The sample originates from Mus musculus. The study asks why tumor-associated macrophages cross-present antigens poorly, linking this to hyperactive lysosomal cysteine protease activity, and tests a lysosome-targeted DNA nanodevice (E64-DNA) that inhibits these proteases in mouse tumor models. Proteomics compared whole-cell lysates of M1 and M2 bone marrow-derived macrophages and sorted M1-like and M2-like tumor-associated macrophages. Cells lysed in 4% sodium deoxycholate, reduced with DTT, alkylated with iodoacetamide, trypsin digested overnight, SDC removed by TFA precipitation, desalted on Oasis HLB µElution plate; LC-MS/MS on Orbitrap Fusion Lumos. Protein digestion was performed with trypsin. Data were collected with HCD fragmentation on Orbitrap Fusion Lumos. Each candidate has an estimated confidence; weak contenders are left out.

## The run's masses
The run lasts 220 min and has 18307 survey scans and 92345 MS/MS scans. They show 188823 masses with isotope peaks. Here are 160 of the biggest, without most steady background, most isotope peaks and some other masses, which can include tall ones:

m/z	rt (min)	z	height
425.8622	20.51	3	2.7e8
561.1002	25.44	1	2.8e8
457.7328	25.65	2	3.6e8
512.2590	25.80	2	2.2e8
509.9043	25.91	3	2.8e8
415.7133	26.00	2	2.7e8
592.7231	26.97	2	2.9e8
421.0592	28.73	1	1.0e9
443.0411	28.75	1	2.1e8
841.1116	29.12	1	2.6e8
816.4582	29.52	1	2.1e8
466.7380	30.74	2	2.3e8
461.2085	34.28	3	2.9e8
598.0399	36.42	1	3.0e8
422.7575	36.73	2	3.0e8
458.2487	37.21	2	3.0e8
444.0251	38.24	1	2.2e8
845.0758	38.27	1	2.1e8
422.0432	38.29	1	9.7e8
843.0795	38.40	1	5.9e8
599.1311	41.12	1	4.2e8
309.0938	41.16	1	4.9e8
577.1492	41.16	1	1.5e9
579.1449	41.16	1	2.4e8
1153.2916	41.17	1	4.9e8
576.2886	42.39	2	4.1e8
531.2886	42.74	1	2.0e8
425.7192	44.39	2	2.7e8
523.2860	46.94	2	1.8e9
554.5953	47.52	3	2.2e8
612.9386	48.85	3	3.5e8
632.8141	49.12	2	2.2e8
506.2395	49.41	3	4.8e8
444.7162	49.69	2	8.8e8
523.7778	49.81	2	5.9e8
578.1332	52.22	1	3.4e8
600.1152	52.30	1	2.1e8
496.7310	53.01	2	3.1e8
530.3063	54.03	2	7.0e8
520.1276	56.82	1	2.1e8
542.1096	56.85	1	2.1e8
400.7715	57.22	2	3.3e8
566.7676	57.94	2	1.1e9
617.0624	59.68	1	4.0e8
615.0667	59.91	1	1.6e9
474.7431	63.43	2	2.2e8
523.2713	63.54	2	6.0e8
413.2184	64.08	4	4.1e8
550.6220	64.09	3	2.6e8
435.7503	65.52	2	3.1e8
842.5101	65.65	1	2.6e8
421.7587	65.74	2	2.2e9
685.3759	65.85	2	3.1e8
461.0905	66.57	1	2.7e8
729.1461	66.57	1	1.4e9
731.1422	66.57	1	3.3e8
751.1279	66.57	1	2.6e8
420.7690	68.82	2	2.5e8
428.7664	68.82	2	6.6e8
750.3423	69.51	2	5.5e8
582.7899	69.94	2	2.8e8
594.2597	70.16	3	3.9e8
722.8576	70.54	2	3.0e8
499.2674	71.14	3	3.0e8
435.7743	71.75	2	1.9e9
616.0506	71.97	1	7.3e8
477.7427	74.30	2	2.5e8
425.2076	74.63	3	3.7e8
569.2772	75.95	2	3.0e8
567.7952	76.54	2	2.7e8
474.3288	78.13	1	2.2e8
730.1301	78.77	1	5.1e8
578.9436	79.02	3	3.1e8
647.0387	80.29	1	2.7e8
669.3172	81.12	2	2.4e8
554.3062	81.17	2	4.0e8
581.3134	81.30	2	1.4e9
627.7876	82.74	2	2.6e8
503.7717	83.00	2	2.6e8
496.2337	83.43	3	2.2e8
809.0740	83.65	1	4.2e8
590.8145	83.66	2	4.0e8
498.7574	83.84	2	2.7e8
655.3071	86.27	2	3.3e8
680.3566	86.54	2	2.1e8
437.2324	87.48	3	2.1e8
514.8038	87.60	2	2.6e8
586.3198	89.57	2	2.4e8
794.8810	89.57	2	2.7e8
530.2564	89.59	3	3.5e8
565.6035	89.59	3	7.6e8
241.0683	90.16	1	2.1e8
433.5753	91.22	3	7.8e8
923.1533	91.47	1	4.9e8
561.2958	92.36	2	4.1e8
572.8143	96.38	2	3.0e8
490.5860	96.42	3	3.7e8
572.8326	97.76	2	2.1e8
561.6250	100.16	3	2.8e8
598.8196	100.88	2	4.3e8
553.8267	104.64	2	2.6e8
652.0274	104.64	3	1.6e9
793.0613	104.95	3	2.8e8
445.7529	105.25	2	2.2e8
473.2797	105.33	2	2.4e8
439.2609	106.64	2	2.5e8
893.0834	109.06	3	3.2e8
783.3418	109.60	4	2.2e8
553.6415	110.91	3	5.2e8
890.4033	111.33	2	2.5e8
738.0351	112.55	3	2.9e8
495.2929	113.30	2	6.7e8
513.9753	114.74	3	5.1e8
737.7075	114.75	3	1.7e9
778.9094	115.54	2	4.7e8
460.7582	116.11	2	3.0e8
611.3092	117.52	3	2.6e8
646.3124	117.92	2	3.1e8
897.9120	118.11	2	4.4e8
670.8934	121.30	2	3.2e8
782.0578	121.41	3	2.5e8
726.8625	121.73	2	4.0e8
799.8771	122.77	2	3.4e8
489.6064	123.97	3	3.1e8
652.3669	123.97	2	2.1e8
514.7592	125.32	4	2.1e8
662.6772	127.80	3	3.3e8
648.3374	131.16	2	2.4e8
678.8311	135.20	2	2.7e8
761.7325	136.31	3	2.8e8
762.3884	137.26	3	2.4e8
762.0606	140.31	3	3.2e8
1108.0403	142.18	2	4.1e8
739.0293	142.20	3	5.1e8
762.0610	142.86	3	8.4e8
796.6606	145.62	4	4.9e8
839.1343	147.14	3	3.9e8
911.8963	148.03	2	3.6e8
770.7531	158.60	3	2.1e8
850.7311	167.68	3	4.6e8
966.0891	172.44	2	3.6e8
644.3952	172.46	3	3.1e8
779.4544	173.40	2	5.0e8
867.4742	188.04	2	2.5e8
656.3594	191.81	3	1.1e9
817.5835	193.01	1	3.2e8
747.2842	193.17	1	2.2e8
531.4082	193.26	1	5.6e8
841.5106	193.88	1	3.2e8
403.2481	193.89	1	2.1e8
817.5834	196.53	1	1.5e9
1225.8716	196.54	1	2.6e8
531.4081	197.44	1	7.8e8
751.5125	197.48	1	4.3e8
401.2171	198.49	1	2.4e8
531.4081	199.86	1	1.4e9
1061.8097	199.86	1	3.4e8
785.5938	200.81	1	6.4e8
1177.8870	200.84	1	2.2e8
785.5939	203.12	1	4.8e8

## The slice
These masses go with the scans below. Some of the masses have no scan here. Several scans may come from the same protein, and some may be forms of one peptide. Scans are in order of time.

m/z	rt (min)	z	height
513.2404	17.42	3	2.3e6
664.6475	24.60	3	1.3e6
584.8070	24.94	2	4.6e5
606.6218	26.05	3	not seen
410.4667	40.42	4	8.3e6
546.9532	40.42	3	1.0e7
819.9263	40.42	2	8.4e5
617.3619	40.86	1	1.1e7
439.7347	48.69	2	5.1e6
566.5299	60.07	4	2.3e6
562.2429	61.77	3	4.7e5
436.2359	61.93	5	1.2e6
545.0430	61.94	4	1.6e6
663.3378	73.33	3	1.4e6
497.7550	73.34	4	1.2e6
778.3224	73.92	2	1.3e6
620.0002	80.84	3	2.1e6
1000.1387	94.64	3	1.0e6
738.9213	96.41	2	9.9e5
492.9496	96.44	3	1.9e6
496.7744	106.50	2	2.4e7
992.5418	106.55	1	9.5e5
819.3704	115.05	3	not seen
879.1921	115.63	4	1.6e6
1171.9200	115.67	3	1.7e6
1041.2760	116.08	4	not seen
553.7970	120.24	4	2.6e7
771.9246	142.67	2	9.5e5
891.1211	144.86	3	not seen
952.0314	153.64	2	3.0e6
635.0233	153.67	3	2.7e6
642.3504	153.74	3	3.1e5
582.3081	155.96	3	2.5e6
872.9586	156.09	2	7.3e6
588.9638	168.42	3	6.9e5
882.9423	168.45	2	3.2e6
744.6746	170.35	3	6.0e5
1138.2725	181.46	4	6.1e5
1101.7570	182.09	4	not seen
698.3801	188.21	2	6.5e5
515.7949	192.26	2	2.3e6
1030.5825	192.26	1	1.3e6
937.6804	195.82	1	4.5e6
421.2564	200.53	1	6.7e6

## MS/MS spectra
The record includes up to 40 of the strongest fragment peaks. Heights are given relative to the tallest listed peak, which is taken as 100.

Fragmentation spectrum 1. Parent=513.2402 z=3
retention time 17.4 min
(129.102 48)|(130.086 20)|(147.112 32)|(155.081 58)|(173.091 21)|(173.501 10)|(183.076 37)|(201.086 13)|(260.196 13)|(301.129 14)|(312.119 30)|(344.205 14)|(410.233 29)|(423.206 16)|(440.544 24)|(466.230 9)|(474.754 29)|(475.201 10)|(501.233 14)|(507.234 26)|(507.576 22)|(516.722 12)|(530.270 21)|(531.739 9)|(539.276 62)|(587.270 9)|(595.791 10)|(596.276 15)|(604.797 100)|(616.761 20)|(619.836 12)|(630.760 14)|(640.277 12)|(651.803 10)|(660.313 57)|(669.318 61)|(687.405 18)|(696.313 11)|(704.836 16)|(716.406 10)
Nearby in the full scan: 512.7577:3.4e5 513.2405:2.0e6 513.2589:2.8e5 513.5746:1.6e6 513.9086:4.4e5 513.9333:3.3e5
Best hit: EAEMEEHREHIK, 0.99
From: Eukaryotic translation initiation factor 4 gamma 1 (Eif4g1, Q6NZJ6)
Fragment assignments: 129.102 y1-H2O, 130.086 y1-NH3, 147.112 y1, 173.091 a2, 183.076 b2-H2O, 201.086 b2, 260.196 y2, 312.119 b3-H2O, 410.233 y6 2+, 474.754 y7 2+, 507.234 precursor-H2O 3+, 530.270 y8-H2O 2+, 539.276 y8 2+, 595.791 y9-H2O 2+, 604.797 y9 2+, 630.760 b10-H2O 2+, 660.313 y10-H2O 2+, 669.318 y10 2+, 704.836 y11 2+

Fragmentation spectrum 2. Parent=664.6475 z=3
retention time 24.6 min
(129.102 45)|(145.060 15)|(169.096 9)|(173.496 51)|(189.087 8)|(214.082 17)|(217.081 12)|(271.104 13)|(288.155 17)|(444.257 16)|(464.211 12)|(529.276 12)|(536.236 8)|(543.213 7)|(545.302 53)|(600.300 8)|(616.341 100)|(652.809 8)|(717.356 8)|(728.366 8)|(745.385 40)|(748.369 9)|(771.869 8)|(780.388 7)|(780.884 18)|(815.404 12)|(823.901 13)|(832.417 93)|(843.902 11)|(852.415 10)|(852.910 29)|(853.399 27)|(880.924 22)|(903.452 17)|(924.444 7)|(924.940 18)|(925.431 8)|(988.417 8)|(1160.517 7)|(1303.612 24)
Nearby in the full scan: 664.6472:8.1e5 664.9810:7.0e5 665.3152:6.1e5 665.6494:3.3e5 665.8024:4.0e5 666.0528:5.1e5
Best hit: GSSGGSGAKPSDTASEATRPAT, 0.99
From: Eukaryotic translation initiation factor 4 gamma 1 (Eif4g1, Q6NZJ6)
Fragment assignments: 145.060 b2, 169.096 internal PA, 189.087 internal DT-CO, 214.082 b3-H2O, 217.081 internal DT, 271.104 b4-H2O, 288.155 y3, 444.257 y4, 536.236 b13-H2O 2+, 543.213 b8-H2O, 545.302 y5, 616.341 y6, 745.385 y7, 771.869 y16-NH3 2+, 780.388 y16 2+, 823.901 y17 2+, 832.417 y8, 852.415 y18 2+, 880.924 y19 2+, 903.452 y9, 924.444 y20 2+, 1160.517 b14, 1303.612 y13

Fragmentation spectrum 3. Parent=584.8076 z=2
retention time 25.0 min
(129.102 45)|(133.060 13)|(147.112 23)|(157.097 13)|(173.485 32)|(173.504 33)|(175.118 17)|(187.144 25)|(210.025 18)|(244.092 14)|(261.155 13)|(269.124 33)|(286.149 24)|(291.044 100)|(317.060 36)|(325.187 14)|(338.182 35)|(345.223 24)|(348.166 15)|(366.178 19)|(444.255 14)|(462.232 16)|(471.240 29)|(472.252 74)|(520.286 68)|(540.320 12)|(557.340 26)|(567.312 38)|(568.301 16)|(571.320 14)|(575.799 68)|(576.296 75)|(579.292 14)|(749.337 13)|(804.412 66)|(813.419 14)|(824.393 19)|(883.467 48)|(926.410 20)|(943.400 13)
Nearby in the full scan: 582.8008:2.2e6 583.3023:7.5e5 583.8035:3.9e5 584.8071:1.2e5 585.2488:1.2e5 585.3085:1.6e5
Best hit: ERPSQPEGLR, 0.99
From: Eukaryotic translation initiation factor 4 gamma 1 (Eif4g1, Q6NZJ6)
Fragment assignments: 175.118 y1, 269.124 b2-NH3, 286.149 b2, 345.223 y3, 366.178 b3-NH3, 520.286 y9 2+, 571.320 y5, 575.799 precursor-H2O 2+, 576.296 precursor-NH3 2+, 824.393 b7, 883.467 y8

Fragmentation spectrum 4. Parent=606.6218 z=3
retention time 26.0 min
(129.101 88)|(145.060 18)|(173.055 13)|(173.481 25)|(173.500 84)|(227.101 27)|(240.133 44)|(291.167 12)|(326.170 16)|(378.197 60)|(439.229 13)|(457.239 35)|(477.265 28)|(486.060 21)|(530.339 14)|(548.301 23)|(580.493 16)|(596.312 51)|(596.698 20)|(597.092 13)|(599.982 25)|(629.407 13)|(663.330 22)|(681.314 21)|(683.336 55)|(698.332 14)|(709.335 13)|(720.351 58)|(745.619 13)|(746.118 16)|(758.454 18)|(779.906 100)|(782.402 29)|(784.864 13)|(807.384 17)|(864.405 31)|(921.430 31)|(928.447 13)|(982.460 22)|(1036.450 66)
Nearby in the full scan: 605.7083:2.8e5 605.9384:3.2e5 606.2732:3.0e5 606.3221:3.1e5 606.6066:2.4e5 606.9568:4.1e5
Best hit: AKQEPEVN(+0.98)GGSGDAVSSGK, 0.99
From: Nuclear autoantigenic sperm protein (Nasp, Q99MD9)
Fragment assignments: 129.101 y1-H2O, 145.060 internal GS, 173.055 internal N(+0.98)G, 227.101 internal EP, 291.167 y3, 326.170 internal PEV, 378.197 y4, 439.229 b4-H2O, 457.239 b4, 477.265 y5, 548.301 y6, 663.330 y7, 681.314 y15 2+, 683.336 b6, 720.351 y8, 782.402 b7, 807.384 y9, 864.405 y10, 921.430 y11, 1036.450 y12

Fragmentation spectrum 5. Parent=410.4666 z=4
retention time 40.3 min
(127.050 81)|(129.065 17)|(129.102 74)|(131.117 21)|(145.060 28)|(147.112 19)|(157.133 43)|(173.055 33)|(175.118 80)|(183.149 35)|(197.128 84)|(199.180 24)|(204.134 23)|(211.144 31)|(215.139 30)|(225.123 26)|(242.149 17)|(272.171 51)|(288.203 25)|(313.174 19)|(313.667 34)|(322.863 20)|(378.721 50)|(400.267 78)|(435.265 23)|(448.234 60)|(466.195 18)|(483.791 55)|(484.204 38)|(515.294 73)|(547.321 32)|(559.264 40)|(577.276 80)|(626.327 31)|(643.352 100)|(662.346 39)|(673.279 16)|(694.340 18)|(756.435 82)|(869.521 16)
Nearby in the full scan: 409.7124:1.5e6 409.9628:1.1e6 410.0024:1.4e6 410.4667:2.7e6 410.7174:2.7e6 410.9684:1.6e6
Best hit: GDQEKDPLLQDKPR, 0.99
From: Transmembrane glycoprotein NMB (Gpnmb, Q99P91)
Fragment assignments: 145.060 a2, 173.055 b2, 175.118 y1, 183.149 internal PL-CO, 211.144 internal PL, 242.149 internal LQ, 272.171 y2, 313.174 y5-H2O 2+, 313.667 y5-NH3 2+, 322.863 y8 3+, 378.721 y6 2+, 400.267 y3, 435.265 y7 2+, 483.791 y8 2+, 515.294 y4, 626.327 y5-NH3, 643.352 y5, 673.279 b6, 756.435 y6, 869.521 y7

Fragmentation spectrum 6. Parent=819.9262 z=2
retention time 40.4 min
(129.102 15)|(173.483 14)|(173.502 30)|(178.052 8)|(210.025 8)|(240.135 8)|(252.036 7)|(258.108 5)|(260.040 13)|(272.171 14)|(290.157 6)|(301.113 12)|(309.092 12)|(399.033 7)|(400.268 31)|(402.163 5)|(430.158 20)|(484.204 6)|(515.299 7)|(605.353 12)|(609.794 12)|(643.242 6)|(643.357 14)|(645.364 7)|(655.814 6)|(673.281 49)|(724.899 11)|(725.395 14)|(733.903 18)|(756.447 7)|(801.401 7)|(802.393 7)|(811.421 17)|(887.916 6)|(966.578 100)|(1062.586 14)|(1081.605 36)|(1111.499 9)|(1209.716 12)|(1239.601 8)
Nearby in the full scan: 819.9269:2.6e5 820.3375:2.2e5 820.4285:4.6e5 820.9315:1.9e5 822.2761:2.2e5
Same neutral mass as scan 5, in a different charge state and at about the same time. Recurring here: scan 5's b6, y2, y3, y4, y5 and y6.
Best hit: GDQEKDPLLQDKPR, 0.99
From: Transmembrane glycoprotein NMB (Gpnmb, Q99P91)
Fragment assignments: 258.108 internal QE, 272.171 y2, 301.113 b3, 400.268 y3, 402.163 a4, 430.158 b4, 515.299 y4, 605.353 y10 2+, 643.357 y5, 673.281 b6, 724.899 y12-H2O 2+, 725.395 y12-NH3 2+, 733.903 y12 2+, 756.447 y6, 811.421 precursor-NH3 2+, 966.578 y8, 1081.605 y9, 1209.716 y10, 1239.601 b11

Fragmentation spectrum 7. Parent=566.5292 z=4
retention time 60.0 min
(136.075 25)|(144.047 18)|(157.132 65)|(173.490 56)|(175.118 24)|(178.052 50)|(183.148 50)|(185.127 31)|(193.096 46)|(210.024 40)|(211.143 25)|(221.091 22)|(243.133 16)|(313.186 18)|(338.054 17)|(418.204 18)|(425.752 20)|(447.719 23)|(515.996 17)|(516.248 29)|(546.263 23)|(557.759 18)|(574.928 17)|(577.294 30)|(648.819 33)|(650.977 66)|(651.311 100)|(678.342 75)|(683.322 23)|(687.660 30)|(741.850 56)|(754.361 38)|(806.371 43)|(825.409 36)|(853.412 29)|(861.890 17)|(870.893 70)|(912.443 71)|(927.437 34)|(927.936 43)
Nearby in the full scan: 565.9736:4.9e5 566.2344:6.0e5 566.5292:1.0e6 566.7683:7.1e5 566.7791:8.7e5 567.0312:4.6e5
Best hit: ALQPLEEGEGEEKVAHQAGDR, 0.99
From: Major vault protein (Mvp, Q9EQK5)
Fragment assignments: 157.132 a2, 175.118 y1, 183.148 internal PL-CO, 185.127 b2, 211.143 internal PL, 243.133 internal LE, 313.186 b3, 418.204 y4, 546.263 y5, 648.819 y12 2+, 650.977 y18 3+, 651.311 y18 3+ iso1, 683.322 y6, 741.850 y14 2+, 754.361 y7, 806.371 y15 2+, 861.890 y16-H2O 2+, 870.893 y16 2+, 927.437 y17 2+, 927.936 y17 2+ iso1
Probably mixed in: GYSFTTTAER [z=2] - 221.091 b2, 577.294 y5, 678.342 y6, 825.409 y7, 912.443 y8

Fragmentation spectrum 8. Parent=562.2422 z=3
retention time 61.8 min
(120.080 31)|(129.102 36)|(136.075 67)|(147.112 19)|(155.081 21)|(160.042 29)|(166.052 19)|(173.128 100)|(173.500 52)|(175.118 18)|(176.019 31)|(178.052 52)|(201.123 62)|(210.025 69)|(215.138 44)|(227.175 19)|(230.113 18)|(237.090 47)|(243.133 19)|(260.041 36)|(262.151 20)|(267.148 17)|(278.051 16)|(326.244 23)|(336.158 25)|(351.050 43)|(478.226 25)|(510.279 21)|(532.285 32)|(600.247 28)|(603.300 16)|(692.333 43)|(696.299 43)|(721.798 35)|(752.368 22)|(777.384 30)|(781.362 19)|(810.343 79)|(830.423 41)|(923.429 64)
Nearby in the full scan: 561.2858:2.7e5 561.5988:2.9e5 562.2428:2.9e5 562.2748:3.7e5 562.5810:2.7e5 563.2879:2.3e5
Best hit: LEGWC(+57.02)C(+57.02)QMDKETK, 0.90
From: Disks large-associated protein 4 (Dlgap4, B1AZP2)
Fragment assignments: 129.102 y1-H2O, 147.112 y1, 215.138 a2, 243.133 b2, 600.247 y9 2+, 603.300 y5-NH3, 721.798 y11 2+
Probably mixed in: SIINSMSESR [z=2] - 175.118 y1, 201.123 b2, 262.151 y2, 478.226 y4, 696.299 y6, 810.343 y7, 923.429 y8

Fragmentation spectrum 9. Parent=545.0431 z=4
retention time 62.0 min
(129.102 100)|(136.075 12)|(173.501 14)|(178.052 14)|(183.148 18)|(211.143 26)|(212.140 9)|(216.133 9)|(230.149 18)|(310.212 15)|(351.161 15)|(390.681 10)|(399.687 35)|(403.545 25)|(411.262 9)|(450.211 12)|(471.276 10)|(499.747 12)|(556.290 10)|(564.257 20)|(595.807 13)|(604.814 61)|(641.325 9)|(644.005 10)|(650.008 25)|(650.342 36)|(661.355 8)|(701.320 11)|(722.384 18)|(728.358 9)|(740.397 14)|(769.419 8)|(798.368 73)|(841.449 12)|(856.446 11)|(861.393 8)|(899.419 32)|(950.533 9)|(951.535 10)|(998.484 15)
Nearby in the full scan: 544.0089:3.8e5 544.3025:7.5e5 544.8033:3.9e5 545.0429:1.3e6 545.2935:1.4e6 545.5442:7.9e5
Best hit: TKGPDAASKLPLVTPHTQC(+57.02)R, 0.98
From: 26S proteasome regulatory subunit 4 (Psmc1, P62192)
Fragment assignments: 183.148 internal LP-CO, 211.143 internal LP, 212.140 b2-H2O, 216.133 internal SK, 230.149 b2, 310.212 internal PLV, 351.161 y5 2+, 390.681 y6-H2O 2+, 399.687 y6 2+, 403.545 y10 3+, 411.262 internal PLVT, 450.211 y7 2+, 499.747 y8 2+, 556.290 y9 2+, 564.257 y4, 595.807 y10-H2O 2+, 604.814 y10 2+, 641.325 b7, 650.008 y18 3+, 650.342 y18 3+ iso1, 661.355 y11 2+, 701.320 y5, 728.358 b8, 798.368 y6, 856.446 b9, 899.419 y7, 951.535 b10-H2O, 998.484 y8

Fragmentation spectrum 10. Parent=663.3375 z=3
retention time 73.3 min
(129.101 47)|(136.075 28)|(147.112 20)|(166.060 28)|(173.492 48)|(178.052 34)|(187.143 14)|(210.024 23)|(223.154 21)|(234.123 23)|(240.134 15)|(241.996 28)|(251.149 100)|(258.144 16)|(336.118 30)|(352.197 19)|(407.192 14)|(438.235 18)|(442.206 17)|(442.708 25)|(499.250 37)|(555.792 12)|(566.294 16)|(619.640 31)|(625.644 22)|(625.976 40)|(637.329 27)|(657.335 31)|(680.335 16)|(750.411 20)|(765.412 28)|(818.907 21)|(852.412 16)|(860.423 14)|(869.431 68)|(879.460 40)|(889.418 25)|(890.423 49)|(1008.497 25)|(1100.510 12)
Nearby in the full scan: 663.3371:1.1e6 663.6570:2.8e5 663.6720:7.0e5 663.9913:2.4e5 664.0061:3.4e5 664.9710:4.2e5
Best hit: LHTLEEEKEELAQYQK, 0.99
From: Structural maintenance of chromosomes protein 3 (Smc3, Q9CW03)
Fragment assignments: 129.101 y1-H2O, 136.075 Y immonium, 147.112 y1, 223.154 a2, 251.149 b2, 258.144 y2-NH3, 352.197 b3, 438.235 y3, 566.294 y4, 625.644 y15 3+, 625.976 y15 3+ iso1, 637.329 y5, 657.335 precursor-H2O 3+, 750.411 y6, 818.907 y13 2+, 852.412 b7, 860.423 y14-H2O 2+, 869.431 y14 2+, 879.460 y7, 1008.497 y8

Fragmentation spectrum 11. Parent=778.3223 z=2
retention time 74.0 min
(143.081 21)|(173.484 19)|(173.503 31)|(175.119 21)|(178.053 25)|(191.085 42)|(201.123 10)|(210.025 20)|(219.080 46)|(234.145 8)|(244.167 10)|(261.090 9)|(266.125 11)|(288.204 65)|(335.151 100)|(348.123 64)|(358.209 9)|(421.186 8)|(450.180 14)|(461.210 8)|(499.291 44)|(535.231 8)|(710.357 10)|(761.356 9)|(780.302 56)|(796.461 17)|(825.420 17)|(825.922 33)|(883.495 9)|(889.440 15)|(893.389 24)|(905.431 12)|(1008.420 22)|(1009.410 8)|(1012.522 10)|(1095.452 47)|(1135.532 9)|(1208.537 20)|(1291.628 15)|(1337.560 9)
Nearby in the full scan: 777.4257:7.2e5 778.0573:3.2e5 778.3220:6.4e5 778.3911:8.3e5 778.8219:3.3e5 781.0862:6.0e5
Best hit: SMELSDISNEN(+0.98)C(+57.02)R, 0.99
From: Transmembrane glycoprotein NMB (Gpnmb, Q99P91)
Fragment assignments: 175.119 y1, 191.085 a2, 201.123 internal LS, 219.080 b2, 261.090 internal ME, 335.151 y2, 348.123 b3, 450.180 y3, 461.210 b4, 780.302 y6, 893.389 y7, 1008.420 y8, 1095.452 y9, 1208.537 y10, 1337.560 y11

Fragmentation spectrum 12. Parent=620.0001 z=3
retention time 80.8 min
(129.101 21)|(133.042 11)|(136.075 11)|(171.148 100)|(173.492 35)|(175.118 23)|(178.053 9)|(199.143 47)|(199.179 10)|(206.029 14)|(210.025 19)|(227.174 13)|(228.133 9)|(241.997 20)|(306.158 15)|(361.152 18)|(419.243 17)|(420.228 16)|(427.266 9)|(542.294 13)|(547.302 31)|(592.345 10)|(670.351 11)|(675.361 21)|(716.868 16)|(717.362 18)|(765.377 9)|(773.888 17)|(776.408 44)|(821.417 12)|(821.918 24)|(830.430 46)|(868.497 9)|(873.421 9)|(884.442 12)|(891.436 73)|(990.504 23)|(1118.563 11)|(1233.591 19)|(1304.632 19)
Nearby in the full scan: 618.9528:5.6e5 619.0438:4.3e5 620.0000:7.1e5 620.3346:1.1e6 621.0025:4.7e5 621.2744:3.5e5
Best hit: VVLNKADQVDTQQLMR, 0.99
From: EH domain-containing protein 4 (Ehd4, Q9EQP2)
Fragment assignments: 171.148 a2, 175.118 y1, 199.143 b2, 228.133 internal LN, 306.158 y2, 419.243 y3, 427.266 internal LNKA, 547.302 y4, 675.361 y5, 716.868 y12 2+, 765.377 y13-NH3 2+, 773.888 y13 2+, 776.408 y6, 821.417 y14-H2O 2+, 821.918 y14-NH3 2+, 830.430 y14 2+, 868.497 b8, 873.421 y7-H2O, 891.436 y7, 990.504 y8, 1118.563 y9, 1233.591 y10, 1304.632 y11

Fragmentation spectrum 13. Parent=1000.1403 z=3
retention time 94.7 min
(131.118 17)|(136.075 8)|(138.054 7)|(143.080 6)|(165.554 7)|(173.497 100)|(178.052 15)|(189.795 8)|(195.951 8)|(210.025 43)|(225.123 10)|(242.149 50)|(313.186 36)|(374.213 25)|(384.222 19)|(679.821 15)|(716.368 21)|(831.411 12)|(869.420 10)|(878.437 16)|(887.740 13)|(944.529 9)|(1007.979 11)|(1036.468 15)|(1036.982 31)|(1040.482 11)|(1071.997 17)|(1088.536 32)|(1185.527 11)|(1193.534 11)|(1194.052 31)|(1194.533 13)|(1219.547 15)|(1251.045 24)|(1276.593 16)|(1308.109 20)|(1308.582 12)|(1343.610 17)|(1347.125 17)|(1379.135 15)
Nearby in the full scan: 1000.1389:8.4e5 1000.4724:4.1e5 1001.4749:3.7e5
Best hit: LQAAESLC(+57.02)SAQHSHVIESSDLSEETIR(+0.98), 0.50; LQAAESLC(+57.02)SAQ(+0.98)HSHVIESSDLSEETIR, 0.05
Positional isomers that this scan does not fully resolve.
From: CAP-Gly domain-containing linker protein 2 (Clip2, Q9Z0H8), if the peptide is right
Fragment assignments for the first candidate: 225.123 b2-NH3, 242.149 b2, 313.186 b3, 384.222 b4, 831.411 y7-NH3, 1308.109 y23 2+, 1343.610 y24 2+, 1379.135 y25 2+

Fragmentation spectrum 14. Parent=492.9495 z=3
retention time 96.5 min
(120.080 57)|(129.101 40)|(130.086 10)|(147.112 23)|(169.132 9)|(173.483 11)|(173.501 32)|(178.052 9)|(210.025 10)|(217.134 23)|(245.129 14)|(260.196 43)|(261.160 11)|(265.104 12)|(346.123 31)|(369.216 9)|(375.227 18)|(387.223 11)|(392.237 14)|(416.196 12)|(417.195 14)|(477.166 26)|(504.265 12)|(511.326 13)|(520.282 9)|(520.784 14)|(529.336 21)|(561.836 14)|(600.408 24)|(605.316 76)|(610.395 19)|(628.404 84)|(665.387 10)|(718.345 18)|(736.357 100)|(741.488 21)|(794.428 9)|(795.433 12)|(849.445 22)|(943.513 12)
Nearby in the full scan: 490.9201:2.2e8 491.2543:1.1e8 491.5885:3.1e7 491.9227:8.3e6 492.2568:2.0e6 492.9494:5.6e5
Best hit: KIISSVIMTEDIK, 0.99
From: Eukaryotic translation initiation factor 4 gamma 1 (Eif4g1, Q6NZJ6)
Fragment assignments: 129.101 y1-H2O, 130.086 y1-NH3, 147.112 y1, 169.132 b3-H2O 2+, 260.196 y2, 346.123 internal TED, 375.227 y3, 387.223 internal ISSV, 477.166 internal MTED, 504.265 y4, 511.326 b5-H2O, 529.336 b5, 600.408 a6, 605.316 y5, 610.395 b6-H2O, 628.404 b6, 718.345 y6-H2O, 736.357 y6, 741.488 b7, 849.445 y7

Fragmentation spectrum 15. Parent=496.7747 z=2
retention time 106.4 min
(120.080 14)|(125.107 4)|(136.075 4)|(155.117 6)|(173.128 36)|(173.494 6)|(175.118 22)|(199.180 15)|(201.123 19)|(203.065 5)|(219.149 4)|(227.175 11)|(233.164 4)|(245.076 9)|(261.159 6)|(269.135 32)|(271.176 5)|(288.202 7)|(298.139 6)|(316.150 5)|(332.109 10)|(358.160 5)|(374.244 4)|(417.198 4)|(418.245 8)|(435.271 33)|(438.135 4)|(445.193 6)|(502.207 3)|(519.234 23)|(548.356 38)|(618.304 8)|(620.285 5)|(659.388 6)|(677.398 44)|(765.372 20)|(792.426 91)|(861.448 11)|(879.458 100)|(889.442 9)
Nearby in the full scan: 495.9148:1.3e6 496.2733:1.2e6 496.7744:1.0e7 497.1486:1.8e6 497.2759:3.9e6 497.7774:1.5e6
Best hit: LSDEIFLR, 0.99
From: Transmembrane glycoprotein NMB (Gpnmb, Q99P91)
Fragment assignments: 120.080 F immonium, 173.128 a2, 175.118 y1, 201.123 b2, 203.065 internal SD, 233.164 internal IF-CO, 245.076 internal DE, 261.159 internal IF, 271.176 y2-NH3, 288.202 y2, 298.139 b3-H2O, 316.150 b3, 332.109 internal SDE, 358.160 internal DEI, 374.244 internal IFL, 417.198 a4, 418.245 y3-NH3, 435.271 y3, 445.193 b4, 548.356 y4, 659.388 y5-H2O, 677.398 y5, 792.426 y6, 861.448 y7-H2O, 879.458 y7

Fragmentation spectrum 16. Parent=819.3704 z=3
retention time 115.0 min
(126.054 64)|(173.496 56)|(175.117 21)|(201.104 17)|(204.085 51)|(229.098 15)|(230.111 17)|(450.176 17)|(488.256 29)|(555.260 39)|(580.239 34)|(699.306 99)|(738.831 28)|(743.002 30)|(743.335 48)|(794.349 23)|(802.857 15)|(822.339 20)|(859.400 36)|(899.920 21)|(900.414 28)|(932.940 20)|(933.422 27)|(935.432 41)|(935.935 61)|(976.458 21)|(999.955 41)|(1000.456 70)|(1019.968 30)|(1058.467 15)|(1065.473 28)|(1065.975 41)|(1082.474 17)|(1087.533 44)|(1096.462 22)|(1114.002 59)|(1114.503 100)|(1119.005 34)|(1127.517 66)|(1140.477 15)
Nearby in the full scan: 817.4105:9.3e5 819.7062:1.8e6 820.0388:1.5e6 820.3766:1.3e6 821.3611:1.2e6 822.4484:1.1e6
Best hit: GATPMEAC(+57.02)TIISDPTC(+57.02)QIAQNR with a sodium ion in place of a proton (+21.982 Da) (unlocalised), 0.40
From: Transmembrane glycoprotein NMB (Gpnmb, Q99P91), if the peptide is right
Fragment assignments: 175.117 y1, 230.111 b3, 488.256 y4, 743.002 y19 3+, 743.335 y19 3+ iso1, 899.920 y15 2+, 900.414 y15 2+ iso1, 935.432 y16 2+, 935.935 y16 2+ iso1, 999.955 y17 2+, 1000.456 y17 2+ iso1, 1065.473 y18 2+, 1065.975 y18 2+ iso1, 1087.533 y9, 1114.002 y19 2+, 1114.503 y19 2+ iso1, 1127.517 b11-H2O

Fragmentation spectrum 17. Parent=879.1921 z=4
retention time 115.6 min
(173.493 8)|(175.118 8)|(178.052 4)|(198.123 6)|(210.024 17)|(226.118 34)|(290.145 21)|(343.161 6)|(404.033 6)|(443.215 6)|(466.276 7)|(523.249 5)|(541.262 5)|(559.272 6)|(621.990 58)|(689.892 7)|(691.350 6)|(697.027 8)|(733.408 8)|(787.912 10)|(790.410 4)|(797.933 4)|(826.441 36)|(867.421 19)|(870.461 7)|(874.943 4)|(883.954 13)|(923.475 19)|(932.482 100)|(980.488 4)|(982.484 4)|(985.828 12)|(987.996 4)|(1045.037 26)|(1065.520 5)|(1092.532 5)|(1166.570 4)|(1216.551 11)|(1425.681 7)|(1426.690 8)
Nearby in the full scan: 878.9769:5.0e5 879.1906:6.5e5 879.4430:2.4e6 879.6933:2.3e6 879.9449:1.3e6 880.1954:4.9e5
Best hit: TASTPTPPQTGGSLEPQPN(+0.98)GESPQVAVIIRPDDR, 0.90
From: Eukaryotic translation initiation factor 4 gamma 1 (Eif4g1, Q6NZJ6)
Fragment assignments: 175.118 y1, 198.123 internal PQ-CO, 226.118 internal PQ, 290.145 y2, 343.161 b4-H2O, 541.262 b6-H2O, 559.272 b6, 621.990 y17 3+, 689.892 y12 2+, 697.027 y19 3+, 733.408 y13 2+, 797.933 y14 2+, 826.441 y15 2+, 883.954 y16 2+, 923.475 y17-H2O 2+, 932.482 y17 2+, 982.484 b10, 985.828 y28 3+, 987.996 y18-NH3 2+, 1045.037 y19 2+, 1425.681 b15, 1426.690 b15 iso1

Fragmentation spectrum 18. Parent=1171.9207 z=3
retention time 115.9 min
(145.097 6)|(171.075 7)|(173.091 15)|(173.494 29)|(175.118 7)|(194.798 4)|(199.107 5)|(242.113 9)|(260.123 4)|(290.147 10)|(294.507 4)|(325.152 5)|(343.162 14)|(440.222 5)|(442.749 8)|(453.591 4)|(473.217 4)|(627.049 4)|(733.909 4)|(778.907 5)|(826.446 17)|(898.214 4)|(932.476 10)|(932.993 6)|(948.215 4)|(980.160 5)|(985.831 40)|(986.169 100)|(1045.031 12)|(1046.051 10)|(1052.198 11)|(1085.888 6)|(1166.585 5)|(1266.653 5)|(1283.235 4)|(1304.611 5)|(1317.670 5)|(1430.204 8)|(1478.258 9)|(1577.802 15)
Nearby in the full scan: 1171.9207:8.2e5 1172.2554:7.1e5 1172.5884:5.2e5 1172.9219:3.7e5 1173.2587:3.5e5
Same neutral mass as scan 17, at another charge and at about the same time. Recurring here: that scan's y1, y2, y15 2+, y17 2+ and y19 2+.
Best hit: TASTPTPPQTGGSLEPQPN(+0.98)GESPQVAVIIRPDDR, 0.85
From: Eukaryotic translation initiation factor 4 gamma 1 (Eif4g1, Q6NZJ6)
Fragment assignments: 145.097 a2, 173.091 b2, 175.118 y1, 242.113 b3-H2O, 260.123 b3, 290.147 y2, 343.162 b4-H2O, 442.749 y7 2+, 826.446 y15 2+, 932.476 y17 2+, 1045.031 y19 2+

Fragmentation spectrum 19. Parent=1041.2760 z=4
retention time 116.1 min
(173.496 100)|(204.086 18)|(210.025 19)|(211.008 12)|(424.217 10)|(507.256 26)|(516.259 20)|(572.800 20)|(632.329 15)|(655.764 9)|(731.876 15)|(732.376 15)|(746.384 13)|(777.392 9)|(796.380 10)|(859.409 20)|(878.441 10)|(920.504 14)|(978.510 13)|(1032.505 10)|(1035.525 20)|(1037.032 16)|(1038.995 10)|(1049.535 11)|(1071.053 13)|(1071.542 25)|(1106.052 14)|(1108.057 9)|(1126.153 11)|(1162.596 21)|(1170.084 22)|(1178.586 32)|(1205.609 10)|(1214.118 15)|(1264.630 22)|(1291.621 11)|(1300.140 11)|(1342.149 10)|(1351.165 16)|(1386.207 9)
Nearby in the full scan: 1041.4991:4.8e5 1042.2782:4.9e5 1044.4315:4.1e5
Best hit: RTNTSSVTTTITQATATANTANTENSPQALHNSQFLLTR, 0.90
From: E3 ubiquitin-protein ligase KCMF1 (Kcmf1, Q80UY2)
Fragment assignments: 424.217 b8 2+, 516.259 b10-H2O 2+, 572.800 b11-H2O 2+, 632.329 b12 2+, 731.876 b14 2+, 732.376 b14 2+ iso1, 746.384 b7, 978.510 y17 2+, 1032.505 b10-NH3, 1035.525 y18 2+, 1037.032 precursor-NH3 4+, 1049.535 b10, 1071.053 y19 2+, 1162.596 b11, 1170.084 y21-NH3 2+, 1178.586 y21 2+, 1205.609 y22-NH3 2+, 1214.118 y22 2+, 1264.630 y23 2+, 1291.621 y24-NH3 2+, 1300.140 y24 2+, 1342.149 y25-NH3 2+, 1386.207 y26 2+

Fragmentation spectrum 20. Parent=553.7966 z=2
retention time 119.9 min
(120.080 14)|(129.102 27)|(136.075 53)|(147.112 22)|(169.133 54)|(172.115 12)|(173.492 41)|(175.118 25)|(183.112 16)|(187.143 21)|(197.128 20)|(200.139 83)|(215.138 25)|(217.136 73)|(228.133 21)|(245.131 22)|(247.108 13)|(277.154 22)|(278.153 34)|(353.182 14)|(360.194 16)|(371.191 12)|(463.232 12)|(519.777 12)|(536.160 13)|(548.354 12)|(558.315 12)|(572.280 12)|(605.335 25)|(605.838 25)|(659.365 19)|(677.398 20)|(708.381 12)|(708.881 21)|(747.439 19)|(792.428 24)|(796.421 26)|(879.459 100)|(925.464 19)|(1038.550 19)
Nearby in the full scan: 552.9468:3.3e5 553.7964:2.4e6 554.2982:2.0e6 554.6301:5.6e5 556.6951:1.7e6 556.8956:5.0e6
Relative to scan 15, the neutral mass is about 114.04 Da heavier. The peaks in common include that scan's y1, y4, y5, y6 and y7.
Best hit: NLSDEIFLR, 0.99
From: Transmembrane glycoprotein NMB (Gpnmb, Q99P91)
Fragment assignments: 120.080 F immonium, 175.118 y1, 200.139 a2, 228.133 b2, 548.354 y4, 677.398 y5, 792.428 y6, 879.459 y7

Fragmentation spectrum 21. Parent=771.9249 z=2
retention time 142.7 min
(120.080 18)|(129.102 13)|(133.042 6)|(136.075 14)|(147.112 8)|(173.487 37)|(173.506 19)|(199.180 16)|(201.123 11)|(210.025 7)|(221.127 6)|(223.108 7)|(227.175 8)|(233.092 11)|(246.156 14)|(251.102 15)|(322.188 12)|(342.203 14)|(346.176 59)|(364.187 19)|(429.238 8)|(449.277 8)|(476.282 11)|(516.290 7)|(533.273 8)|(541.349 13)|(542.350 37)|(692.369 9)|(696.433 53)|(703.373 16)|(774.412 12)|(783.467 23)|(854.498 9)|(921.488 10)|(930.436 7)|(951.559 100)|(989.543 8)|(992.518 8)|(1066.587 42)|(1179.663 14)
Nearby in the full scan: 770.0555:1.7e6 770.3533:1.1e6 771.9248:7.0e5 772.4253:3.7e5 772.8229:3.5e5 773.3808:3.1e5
Best hit: YSLIDPASPPELLK, 0.99
From: CAP-Gly domain-containing linker protein 2 (Clip2, Q9Z0H8)
Fragment assignments: 129.102 y1-H2O, 136.075 Y immonium, 147.112 y1, 199.180 internal LI-CO, 201.123 internal SL, 223.108 a2, 227.175 internal LI, 233.092 b2-H2O, 251.102 b2, 342.203 internal LID, 346.176 b3-H2O, 364.187 b3, 429.238 internal SLID, 476.282 y9 2+, 696.433 y6, 783.467 y7, 854.498 y8, 951.559 y9, 1066.587 y10, 1179.663 y11

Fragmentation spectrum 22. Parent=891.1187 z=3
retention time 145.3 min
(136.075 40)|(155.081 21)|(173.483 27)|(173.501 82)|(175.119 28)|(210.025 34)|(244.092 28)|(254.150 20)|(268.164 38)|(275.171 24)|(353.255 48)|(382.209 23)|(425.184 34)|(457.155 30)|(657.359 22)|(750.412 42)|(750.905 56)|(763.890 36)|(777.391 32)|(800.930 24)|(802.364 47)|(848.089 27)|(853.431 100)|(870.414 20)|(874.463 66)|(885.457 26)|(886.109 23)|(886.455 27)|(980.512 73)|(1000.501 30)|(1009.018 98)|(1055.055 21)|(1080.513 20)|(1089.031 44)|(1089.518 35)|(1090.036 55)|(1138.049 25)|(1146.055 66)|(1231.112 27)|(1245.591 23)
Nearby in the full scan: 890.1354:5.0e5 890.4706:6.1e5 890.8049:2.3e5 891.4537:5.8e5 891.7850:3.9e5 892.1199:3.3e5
Best hit: LPGINC(+57.02)GPDFTPSFANLGRPALSNR, 0.90
From: Eukaryotic translation initiation factor 4 gamma 1 (Eif4g1, Q6NZJ6)
Fragment assignments: 175.119 y1, 268.164 b3, 382.209 internal PGIN, 657.359 y6, 750.412 y14 2+, 800.930 y15 2+, 874.463 y16 2+, 885.457 precursor-NH3 3+, 980.512 y18 2+, 1000.501 y19-NH3 2+, 1009.018 y19 2+, 1080.513 y20-NH3 2+, 1089.031 y20 2+, 1146.055 y21 2+, 1231.112 y23 2+

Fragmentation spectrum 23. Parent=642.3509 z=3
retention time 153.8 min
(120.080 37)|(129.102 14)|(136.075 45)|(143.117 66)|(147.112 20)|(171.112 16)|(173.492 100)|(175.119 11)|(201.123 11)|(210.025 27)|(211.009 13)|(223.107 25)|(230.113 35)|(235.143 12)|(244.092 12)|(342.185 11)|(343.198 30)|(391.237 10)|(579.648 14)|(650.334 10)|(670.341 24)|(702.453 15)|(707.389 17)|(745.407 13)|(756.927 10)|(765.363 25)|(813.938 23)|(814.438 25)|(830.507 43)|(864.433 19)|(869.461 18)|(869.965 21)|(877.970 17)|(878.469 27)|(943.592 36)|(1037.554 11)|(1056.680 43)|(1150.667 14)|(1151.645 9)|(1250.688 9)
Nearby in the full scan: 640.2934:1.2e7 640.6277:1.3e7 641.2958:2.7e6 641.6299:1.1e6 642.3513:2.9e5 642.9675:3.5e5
Best hit: not identified

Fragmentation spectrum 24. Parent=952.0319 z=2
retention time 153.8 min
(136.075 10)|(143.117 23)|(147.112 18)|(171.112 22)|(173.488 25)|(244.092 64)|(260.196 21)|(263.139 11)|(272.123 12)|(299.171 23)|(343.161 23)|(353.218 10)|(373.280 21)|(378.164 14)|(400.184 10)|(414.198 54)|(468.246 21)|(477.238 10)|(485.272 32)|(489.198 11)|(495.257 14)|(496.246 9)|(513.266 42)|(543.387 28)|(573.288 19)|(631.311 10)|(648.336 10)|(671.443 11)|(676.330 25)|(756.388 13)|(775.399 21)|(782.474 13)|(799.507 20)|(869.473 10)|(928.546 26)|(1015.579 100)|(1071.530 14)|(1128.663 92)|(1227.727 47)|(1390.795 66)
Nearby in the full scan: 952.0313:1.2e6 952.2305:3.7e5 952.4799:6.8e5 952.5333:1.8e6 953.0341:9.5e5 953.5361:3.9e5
Best hit: GIQDVYVLSEQQGLLLK, 0.99
From: Major vault protein (Mvp, Q9EQK5)
Fragment assignments: 136.075 Y immonium, 143.117 a2, 147.112 y1, 171.112 b2, 244.092 internal QD, 260.196 y2, 263.139 internal VY, 299.171 b3, 343.161 internal QDV, 373.280 y3, 378.164 internal DVY, 414.198 b4, 477.238 internal DVYV, 485.272 a5, 495.257 b5-H2O, 513.266 b5, 543.387 y5, 648.336 a6, 671.443 y6, 676.330 b6, 775.399 b7, 782.474 y7-NH3, 799.507 y7, 928.546 y8, 1015.579 y9, 1128.663 y10, 1227.727 y11, 1390.795 y12

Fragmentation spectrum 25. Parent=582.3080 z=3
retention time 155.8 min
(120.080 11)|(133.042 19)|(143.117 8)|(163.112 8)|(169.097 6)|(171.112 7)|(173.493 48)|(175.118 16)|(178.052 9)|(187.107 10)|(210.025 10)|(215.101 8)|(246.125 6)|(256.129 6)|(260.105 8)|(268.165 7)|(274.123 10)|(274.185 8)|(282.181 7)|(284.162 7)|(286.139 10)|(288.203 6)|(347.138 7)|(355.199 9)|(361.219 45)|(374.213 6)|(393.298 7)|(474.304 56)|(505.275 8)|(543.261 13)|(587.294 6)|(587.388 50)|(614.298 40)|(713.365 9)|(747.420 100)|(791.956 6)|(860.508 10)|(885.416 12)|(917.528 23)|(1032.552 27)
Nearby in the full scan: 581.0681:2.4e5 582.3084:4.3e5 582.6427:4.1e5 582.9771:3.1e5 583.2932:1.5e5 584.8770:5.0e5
Best hit: VC(+57.02)SPVAVDGLC(+57.02)LLSVR, 0.99
From: Transmembrane glycoprotein NMB (Gpnmb, Q99P91)
Fragment assignments: 133.042 C(cam) immonium, 143.117 internal VA-CO, 169.097 internal SV-H2O, 171.112 internal VA, 175.118 y1, 187.107 internal SV, 215.101 internal VD, 246.125 internal LC(+57.02)-CO, 260.105 b2, 268.165 internal PVA, 274.123 internal LC(+57.02), 274.185 y2, 284.162 internal SPV, 286.139 internal AVD, 347.138 b3, 355.199 internal SPVA, 361.219 y3, 374.213 y6 2+, 474.304 y4, 543.261 b5, 587.388 y5, 614.298 b6, 713.365 b7, 747.420 y6, 860.508 y7, 885.416 b9, 917.528 y8, 1032.552 y9

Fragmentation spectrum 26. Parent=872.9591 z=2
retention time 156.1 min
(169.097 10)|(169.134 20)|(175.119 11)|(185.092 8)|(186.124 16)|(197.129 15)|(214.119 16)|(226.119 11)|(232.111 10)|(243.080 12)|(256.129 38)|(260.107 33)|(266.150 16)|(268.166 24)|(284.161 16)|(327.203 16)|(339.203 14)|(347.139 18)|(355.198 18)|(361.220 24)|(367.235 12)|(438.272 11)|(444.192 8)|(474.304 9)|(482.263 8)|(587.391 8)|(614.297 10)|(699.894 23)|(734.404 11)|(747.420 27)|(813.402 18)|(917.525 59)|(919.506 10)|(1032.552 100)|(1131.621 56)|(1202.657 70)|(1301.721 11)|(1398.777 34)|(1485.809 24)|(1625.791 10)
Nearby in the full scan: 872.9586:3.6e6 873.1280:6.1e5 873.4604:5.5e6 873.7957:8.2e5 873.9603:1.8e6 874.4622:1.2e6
The same neutral mass as scan 25, in a different charge state and at about the same time. Shared peaks include that scan's b6, y1, y3, y4, y5, y6, y8 and y9.
Best hit: VC(+57.02)SPVAVDGLC(+57.02)LLSVR, 0.99
From: Transmembrane glycoprotein NMB (Gpnmb, Q99P91)
Fragment assignments: 169.134 internal PV-CO, 175.119 y1, 185.092 internal SP, 197.129 internal PV, 232.111 a2, 260.107 b2, 266.150 internal SPV-H2O, 268.166 internal PVA, 284.161 internal SPV, 347.139 b3, 355.198 internal SPVA, 361.220 y3, 367.235 internal PVAV, 444.192 b4, 474.304 y4, 482.263 internal PVAVD, 587.391 y5, 614.297 b6, 699.894 y13 2+, 734.404 y14-H2O 2+, 747.420 y6, 917.525 y8, 1032.552 y9, 1131.621 y10, 1202.657 y11, 1301.721 y12, 1398.777 y13, 1485.809 y14

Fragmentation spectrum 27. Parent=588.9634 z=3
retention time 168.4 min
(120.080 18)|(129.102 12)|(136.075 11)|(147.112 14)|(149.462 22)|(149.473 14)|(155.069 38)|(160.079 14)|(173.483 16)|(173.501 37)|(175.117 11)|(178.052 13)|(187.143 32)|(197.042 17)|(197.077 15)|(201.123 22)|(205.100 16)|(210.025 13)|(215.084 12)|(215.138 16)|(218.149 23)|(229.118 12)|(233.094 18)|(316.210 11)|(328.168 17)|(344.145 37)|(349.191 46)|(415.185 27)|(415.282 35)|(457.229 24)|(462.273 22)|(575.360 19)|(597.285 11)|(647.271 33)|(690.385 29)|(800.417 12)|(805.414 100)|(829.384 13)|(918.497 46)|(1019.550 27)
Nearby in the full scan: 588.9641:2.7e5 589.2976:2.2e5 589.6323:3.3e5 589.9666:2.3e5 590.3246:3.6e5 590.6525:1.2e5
Best hit: MTLADDVTLDDLIMAK, 0.99
From: 26S proteasome regulatory subunit 4 (Psmc1, P62192)
Fragment assignments: 129.102 y1-H2O, 147.112 y1, 187.143 internal TL-CO, 201.123 y2-NH3, 205.100 a2, 215.084 b2-H2O, 215.138 internal TL, 218.149 y2, 229.118 internal LD, 233.094 b2, 328.168 b3-H2O, 344.145 internal LDD, 349.191 y3, 415.185 internal LADD, 457.229 internal LDDL, 462.273 y4, 575.360 y5, 647.271 b6, 690.385 y6, 805.414 y7, 829.384 b8-H2O, 918.497 y8, 1019.550 y9

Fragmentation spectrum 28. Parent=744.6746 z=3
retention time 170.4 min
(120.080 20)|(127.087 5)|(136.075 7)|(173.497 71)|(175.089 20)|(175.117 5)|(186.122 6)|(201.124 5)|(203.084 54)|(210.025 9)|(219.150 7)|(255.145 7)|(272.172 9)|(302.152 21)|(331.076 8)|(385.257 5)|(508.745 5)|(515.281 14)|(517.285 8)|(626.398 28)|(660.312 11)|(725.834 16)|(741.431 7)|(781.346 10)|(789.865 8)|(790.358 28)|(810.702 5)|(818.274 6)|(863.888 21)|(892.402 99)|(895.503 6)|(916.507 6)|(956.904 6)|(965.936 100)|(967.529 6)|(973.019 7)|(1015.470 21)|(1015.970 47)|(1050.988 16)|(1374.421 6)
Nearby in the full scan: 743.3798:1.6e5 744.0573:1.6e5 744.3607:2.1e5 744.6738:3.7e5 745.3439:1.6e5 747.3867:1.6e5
Best hit: MAVFGFEMSEDAGPDGALLPR + a sodium ion in place of a proton (+21.982 Da) (site open), 0.90
From: Major vault protein (Mvp, Q9EQK5)
Fragment assignments: 120.080 F immonium, 175.089 a2, 175.117 y1, 203.084 b2, 255.145 y2-NH3, 272.172 y2, 302.152 b3, 385.257 y3, 626.398 y6, 660.312 y13 2+, 725.834 y14 2+, 741.431 y7, 781.346 y15-H2O 2+, 790.358 y15 2+, 863.888 y16 2+, 892.402 y17 2+, 895.503 y9, 965.936 y18 2+, 1015.470 y19 2+, 1015.970 y19 2+ iso1, 1050.988 y20 2+

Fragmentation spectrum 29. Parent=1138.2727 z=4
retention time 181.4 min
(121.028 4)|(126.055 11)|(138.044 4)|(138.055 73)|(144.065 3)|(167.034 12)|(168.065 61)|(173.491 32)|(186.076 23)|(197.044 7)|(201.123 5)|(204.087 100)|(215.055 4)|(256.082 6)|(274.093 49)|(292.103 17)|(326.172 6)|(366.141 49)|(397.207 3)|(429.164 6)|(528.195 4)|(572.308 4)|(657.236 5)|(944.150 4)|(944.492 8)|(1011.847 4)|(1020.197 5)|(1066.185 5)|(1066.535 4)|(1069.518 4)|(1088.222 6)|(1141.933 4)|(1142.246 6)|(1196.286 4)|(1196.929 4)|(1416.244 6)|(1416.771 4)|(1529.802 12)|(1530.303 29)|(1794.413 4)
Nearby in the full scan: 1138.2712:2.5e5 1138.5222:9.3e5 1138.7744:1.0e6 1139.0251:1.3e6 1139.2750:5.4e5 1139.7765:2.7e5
Best hit: none found

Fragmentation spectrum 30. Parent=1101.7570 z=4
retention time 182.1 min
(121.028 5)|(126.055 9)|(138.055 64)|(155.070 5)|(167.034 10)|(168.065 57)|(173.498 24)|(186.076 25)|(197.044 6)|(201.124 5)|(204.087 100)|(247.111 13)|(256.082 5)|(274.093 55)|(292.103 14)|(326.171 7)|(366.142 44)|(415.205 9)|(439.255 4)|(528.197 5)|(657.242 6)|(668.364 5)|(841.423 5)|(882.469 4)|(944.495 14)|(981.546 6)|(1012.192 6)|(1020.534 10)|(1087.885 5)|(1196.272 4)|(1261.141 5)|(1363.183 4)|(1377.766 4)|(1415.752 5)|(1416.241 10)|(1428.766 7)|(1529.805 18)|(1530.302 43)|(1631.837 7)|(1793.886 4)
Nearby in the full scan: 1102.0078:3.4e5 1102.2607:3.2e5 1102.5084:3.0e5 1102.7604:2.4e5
Best hit: none found

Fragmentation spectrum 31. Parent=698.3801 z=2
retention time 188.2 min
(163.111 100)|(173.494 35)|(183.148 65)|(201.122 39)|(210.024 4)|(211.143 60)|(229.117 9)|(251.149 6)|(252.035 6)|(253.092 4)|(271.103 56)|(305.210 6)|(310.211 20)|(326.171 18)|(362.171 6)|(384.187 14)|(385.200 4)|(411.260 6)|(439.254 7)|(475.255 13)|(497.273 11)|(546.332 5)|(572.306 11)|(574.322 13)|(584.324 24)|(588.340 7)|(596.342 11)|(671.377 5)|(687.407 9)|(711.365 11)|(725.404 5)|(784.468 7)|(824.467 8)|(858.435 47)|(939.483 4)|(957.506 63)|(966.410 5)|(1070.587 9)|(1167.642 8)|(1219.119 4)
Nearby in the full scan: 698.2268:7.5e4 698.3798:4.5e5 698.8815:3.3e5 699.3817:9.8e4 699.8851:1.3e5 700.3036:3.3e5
Best hit: DLPIVFDVLIHD, 0.99
From: Transmembrane glycoprotein NMB (Gpnmb, Q99P91)
Fragment assignments: 183.148 internal LP-CO, 201.122 a2, 211.143 internal LP, 229.117 b2, 251.149 internal IH, 253.092 y2-H2O, 271.103 y2, 310.211 internal PIV, 326.171 b3, 362.171 internal VFD, 384.187 y3, 411.260 a4, 439.254 b4, 475.255 internal IVFD, 497.273 y4, 572.306 internal PIVFD, 584.324 y10 2+, 596.342 y5, 671.377 internal PIVFDV, 711.365 y6, 858.435 y7, 939.483 y8-H2O, 957.506 y8, 1070.587 y9, 1167.642 y10

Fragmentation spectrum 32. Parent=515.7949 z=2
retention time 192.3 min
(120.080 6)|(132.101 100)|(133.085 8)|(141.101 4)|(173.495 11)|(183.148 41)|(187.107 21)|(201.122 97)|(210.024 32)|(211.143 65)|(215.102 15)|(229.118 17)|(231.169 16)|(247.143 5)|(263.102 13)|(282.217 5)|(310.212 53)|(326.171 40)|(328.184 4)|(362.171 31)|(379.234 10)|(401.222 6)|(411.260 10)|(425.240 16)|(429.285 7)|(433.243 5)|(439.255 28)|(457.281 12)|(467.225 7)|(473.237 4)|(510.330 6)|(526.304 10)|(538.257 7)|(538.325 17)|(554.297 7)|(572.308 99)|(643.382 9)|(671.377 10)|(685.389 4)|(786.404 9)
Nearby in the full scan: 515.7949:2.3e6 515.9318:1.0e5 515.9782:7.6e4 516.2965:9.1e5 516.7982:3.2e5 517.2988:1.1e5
Compared with scan 31, the neutral mass is about 365.17 Da lighter. Shared peaks include that scan's b2, b3 and b4. Shifted by that mass: scan 31's y4 to 132.101 (y1 here), y5 to 231.169 (y2 here).
Best hit: DLPIVFDVL, 0.99
From: Transmembrane glycoprotein NMB (Gpnmb, Q99P91)
Fragment assignments: 120.080 F immonium, 132.101 y1, 201.122 a2, 229.118 b2, 231.169 y2, 310.212 internal PIV, 326.171 b3, 328.184 y3-H2O, 362.171 internal VFD, 411.260 a4, 439.255 b4, 457.281 internal PIVF, 510.330 a5, 538.325 b5, 572.308 internal PIVFD, 671.377 internal PIVFDV, 685.389 b6

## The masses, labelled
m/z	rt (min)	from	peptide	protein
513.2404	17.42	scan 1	EAEMEEHREHIK	Eif4g1
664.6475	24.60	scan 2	GSSGGSGAKPSDTASEATRPAT	Eif4g1
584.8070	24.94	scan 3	ERPSQPEGLR	Eif4g1
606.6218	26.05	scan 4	AKQEPEVN(+0.98)GGSGDAVSSGK	Nasp
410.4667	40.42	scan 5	GDQEKDPLLQDKPR	Gpnmb
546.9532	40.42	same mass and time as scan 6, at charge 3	GDQEKDPLLQDKPR	Gpnmb
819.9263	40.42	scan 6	GDQEKDPLLQDKPR	Gpnmb
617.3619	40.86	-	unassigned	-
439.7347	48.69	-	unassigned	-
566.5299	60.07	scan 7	ALQPLEEGEGEEKVAHQAGDR	Mvp
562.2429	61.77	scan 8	LEGWC(+57.02)C(+57.02)QMDKETK	Dlgap4
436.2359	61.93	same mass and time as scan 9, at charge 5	TKGPDAASKLPLVTPHTQC(+57.02)R	Psmc1
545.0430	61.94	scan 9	TKGPDAASKLPLVTPHTQC(+57.02)R	Psmc1
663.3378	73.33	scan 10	LHTLEEEKEELAQYQK	Smc3
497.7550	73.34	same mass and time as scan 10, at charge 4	LHTLEEEKEELAQYQK	Smc3
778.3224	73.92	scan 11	SMELSDISNEN(+0.98)C(+57.02)R	Gpnmb
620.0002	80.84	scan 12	VVLNKADQVDTQQLMR	Ehd4
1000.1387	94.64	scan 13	LQAAESLC(+57.02)SAQHSHVIESSDLSEETIR(+0.98) (only a guess)	Clip2, if the peptide is right
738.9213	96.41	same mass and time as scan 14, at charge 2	KIISSVIMTEDIK	Eif4g1
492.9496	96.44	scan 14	KIISSVIMTEDIK	Eif4g1
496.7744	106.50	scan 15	LSDEIFLR	Gpnmb
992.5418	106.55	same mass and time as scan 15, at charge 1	LSDEIFLR	Gpnmb
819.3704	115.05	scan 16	GATPMEAC(+57.02)TIISDPTC(+57.02)QIAQNR with a sodium ion in place of a proton (+21.982 Da); the site is not settled (only a guess)	Gpnmb, if the peptide is right
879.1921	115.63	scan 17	TASTPTPPQTGGSLEPQPN(+0.98)GESPQVAVIIRPDDR	Eif4g1
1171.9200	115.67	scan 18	TASTPTPPQTGGSLEPQPN(+0.98)GESPQVAVIIRPDDR	Eif4g1
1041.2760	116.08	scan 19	RTNTSSVTTTITQATATANTANTENSPQALHNSQFLLTR	Kcmf1
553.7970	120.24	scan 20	NLSDEIFLR	Gpnmb
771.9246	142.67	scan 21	YSLIDPASPPELLK	Clip2
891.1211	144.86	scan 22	LPGINC(+57.02)GPDFTPSFANLGRPALSNR	Eif4g1
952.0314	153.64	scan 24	GIQDVYVLSEQQGLLLK	Mvp
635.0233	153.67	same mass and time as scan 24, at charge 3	GIQDVYVLSEQQGLLLK	Mvp
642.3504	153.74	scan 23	unassigned	-
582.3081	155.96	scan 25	VC(+57.02)SPVAVDGLC(+57.02)LLSVR	Gpnmb
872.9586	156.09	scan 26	VC(+57.02)SPVAVDGLC(+57.02)LLSVR	Gpnmb
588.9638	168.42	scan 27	MTLADDVTLDDLIMAK	Psmc1
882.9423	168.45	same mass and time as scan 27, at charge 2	MTLADDVTLDDLIMAK	Psmc1
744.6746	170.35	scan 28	MAVFGFEMSEDAGPDGALLPR + a sodium ion in place of a proton (+21.982 Da) (site open)	Mvp
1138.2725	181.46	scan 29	unassigned	-
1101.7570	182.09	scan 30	unassigned	-
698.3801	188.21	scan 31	DLPIVFDVLIHD	Gpnmb
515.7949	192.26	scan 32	DLPIVFDVL	Gpnmb
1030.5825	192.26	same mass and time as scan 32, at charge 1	DLPIVFDVL	Gpnmb
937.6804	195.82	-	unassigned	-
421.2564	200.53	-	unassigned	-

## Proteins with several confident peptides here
- Scans 1, 2, 3, 14, 17, 18 and 22: 6 peptides of Eukaryotic translation initiation factor 4 gamma 1 (Eif4g1, Q6NZJ6). These scans cover residues 209-242, 661-685, 718-730, 1012-1023, 1100-1121 and 1198-1207 of its 1600 residues.
- Scans 5, 6, 11, 15, 20, 25, 26, 31 and 32: 7 peptides of Transmembrane glycoprotein NMB (Gpnmb, Q99P91). These scans cover residues 249-269, 362-374, 444-459 and 559-572 of its 574 residues. Scan 16 may belong here too.
- Scans 7, 24 and 28: 3 peptides of Major vault protein (Mvp, Q9EQK5). These scans cover residues 319-356 and 601-621 of its 861 residues.
- Scans 9 and 27: 2 peptides of 26S proteasome regulatory subunit 4 (Psmc1, P62192). These scans cover residues 40-59 and 372-387 of its 440 residues.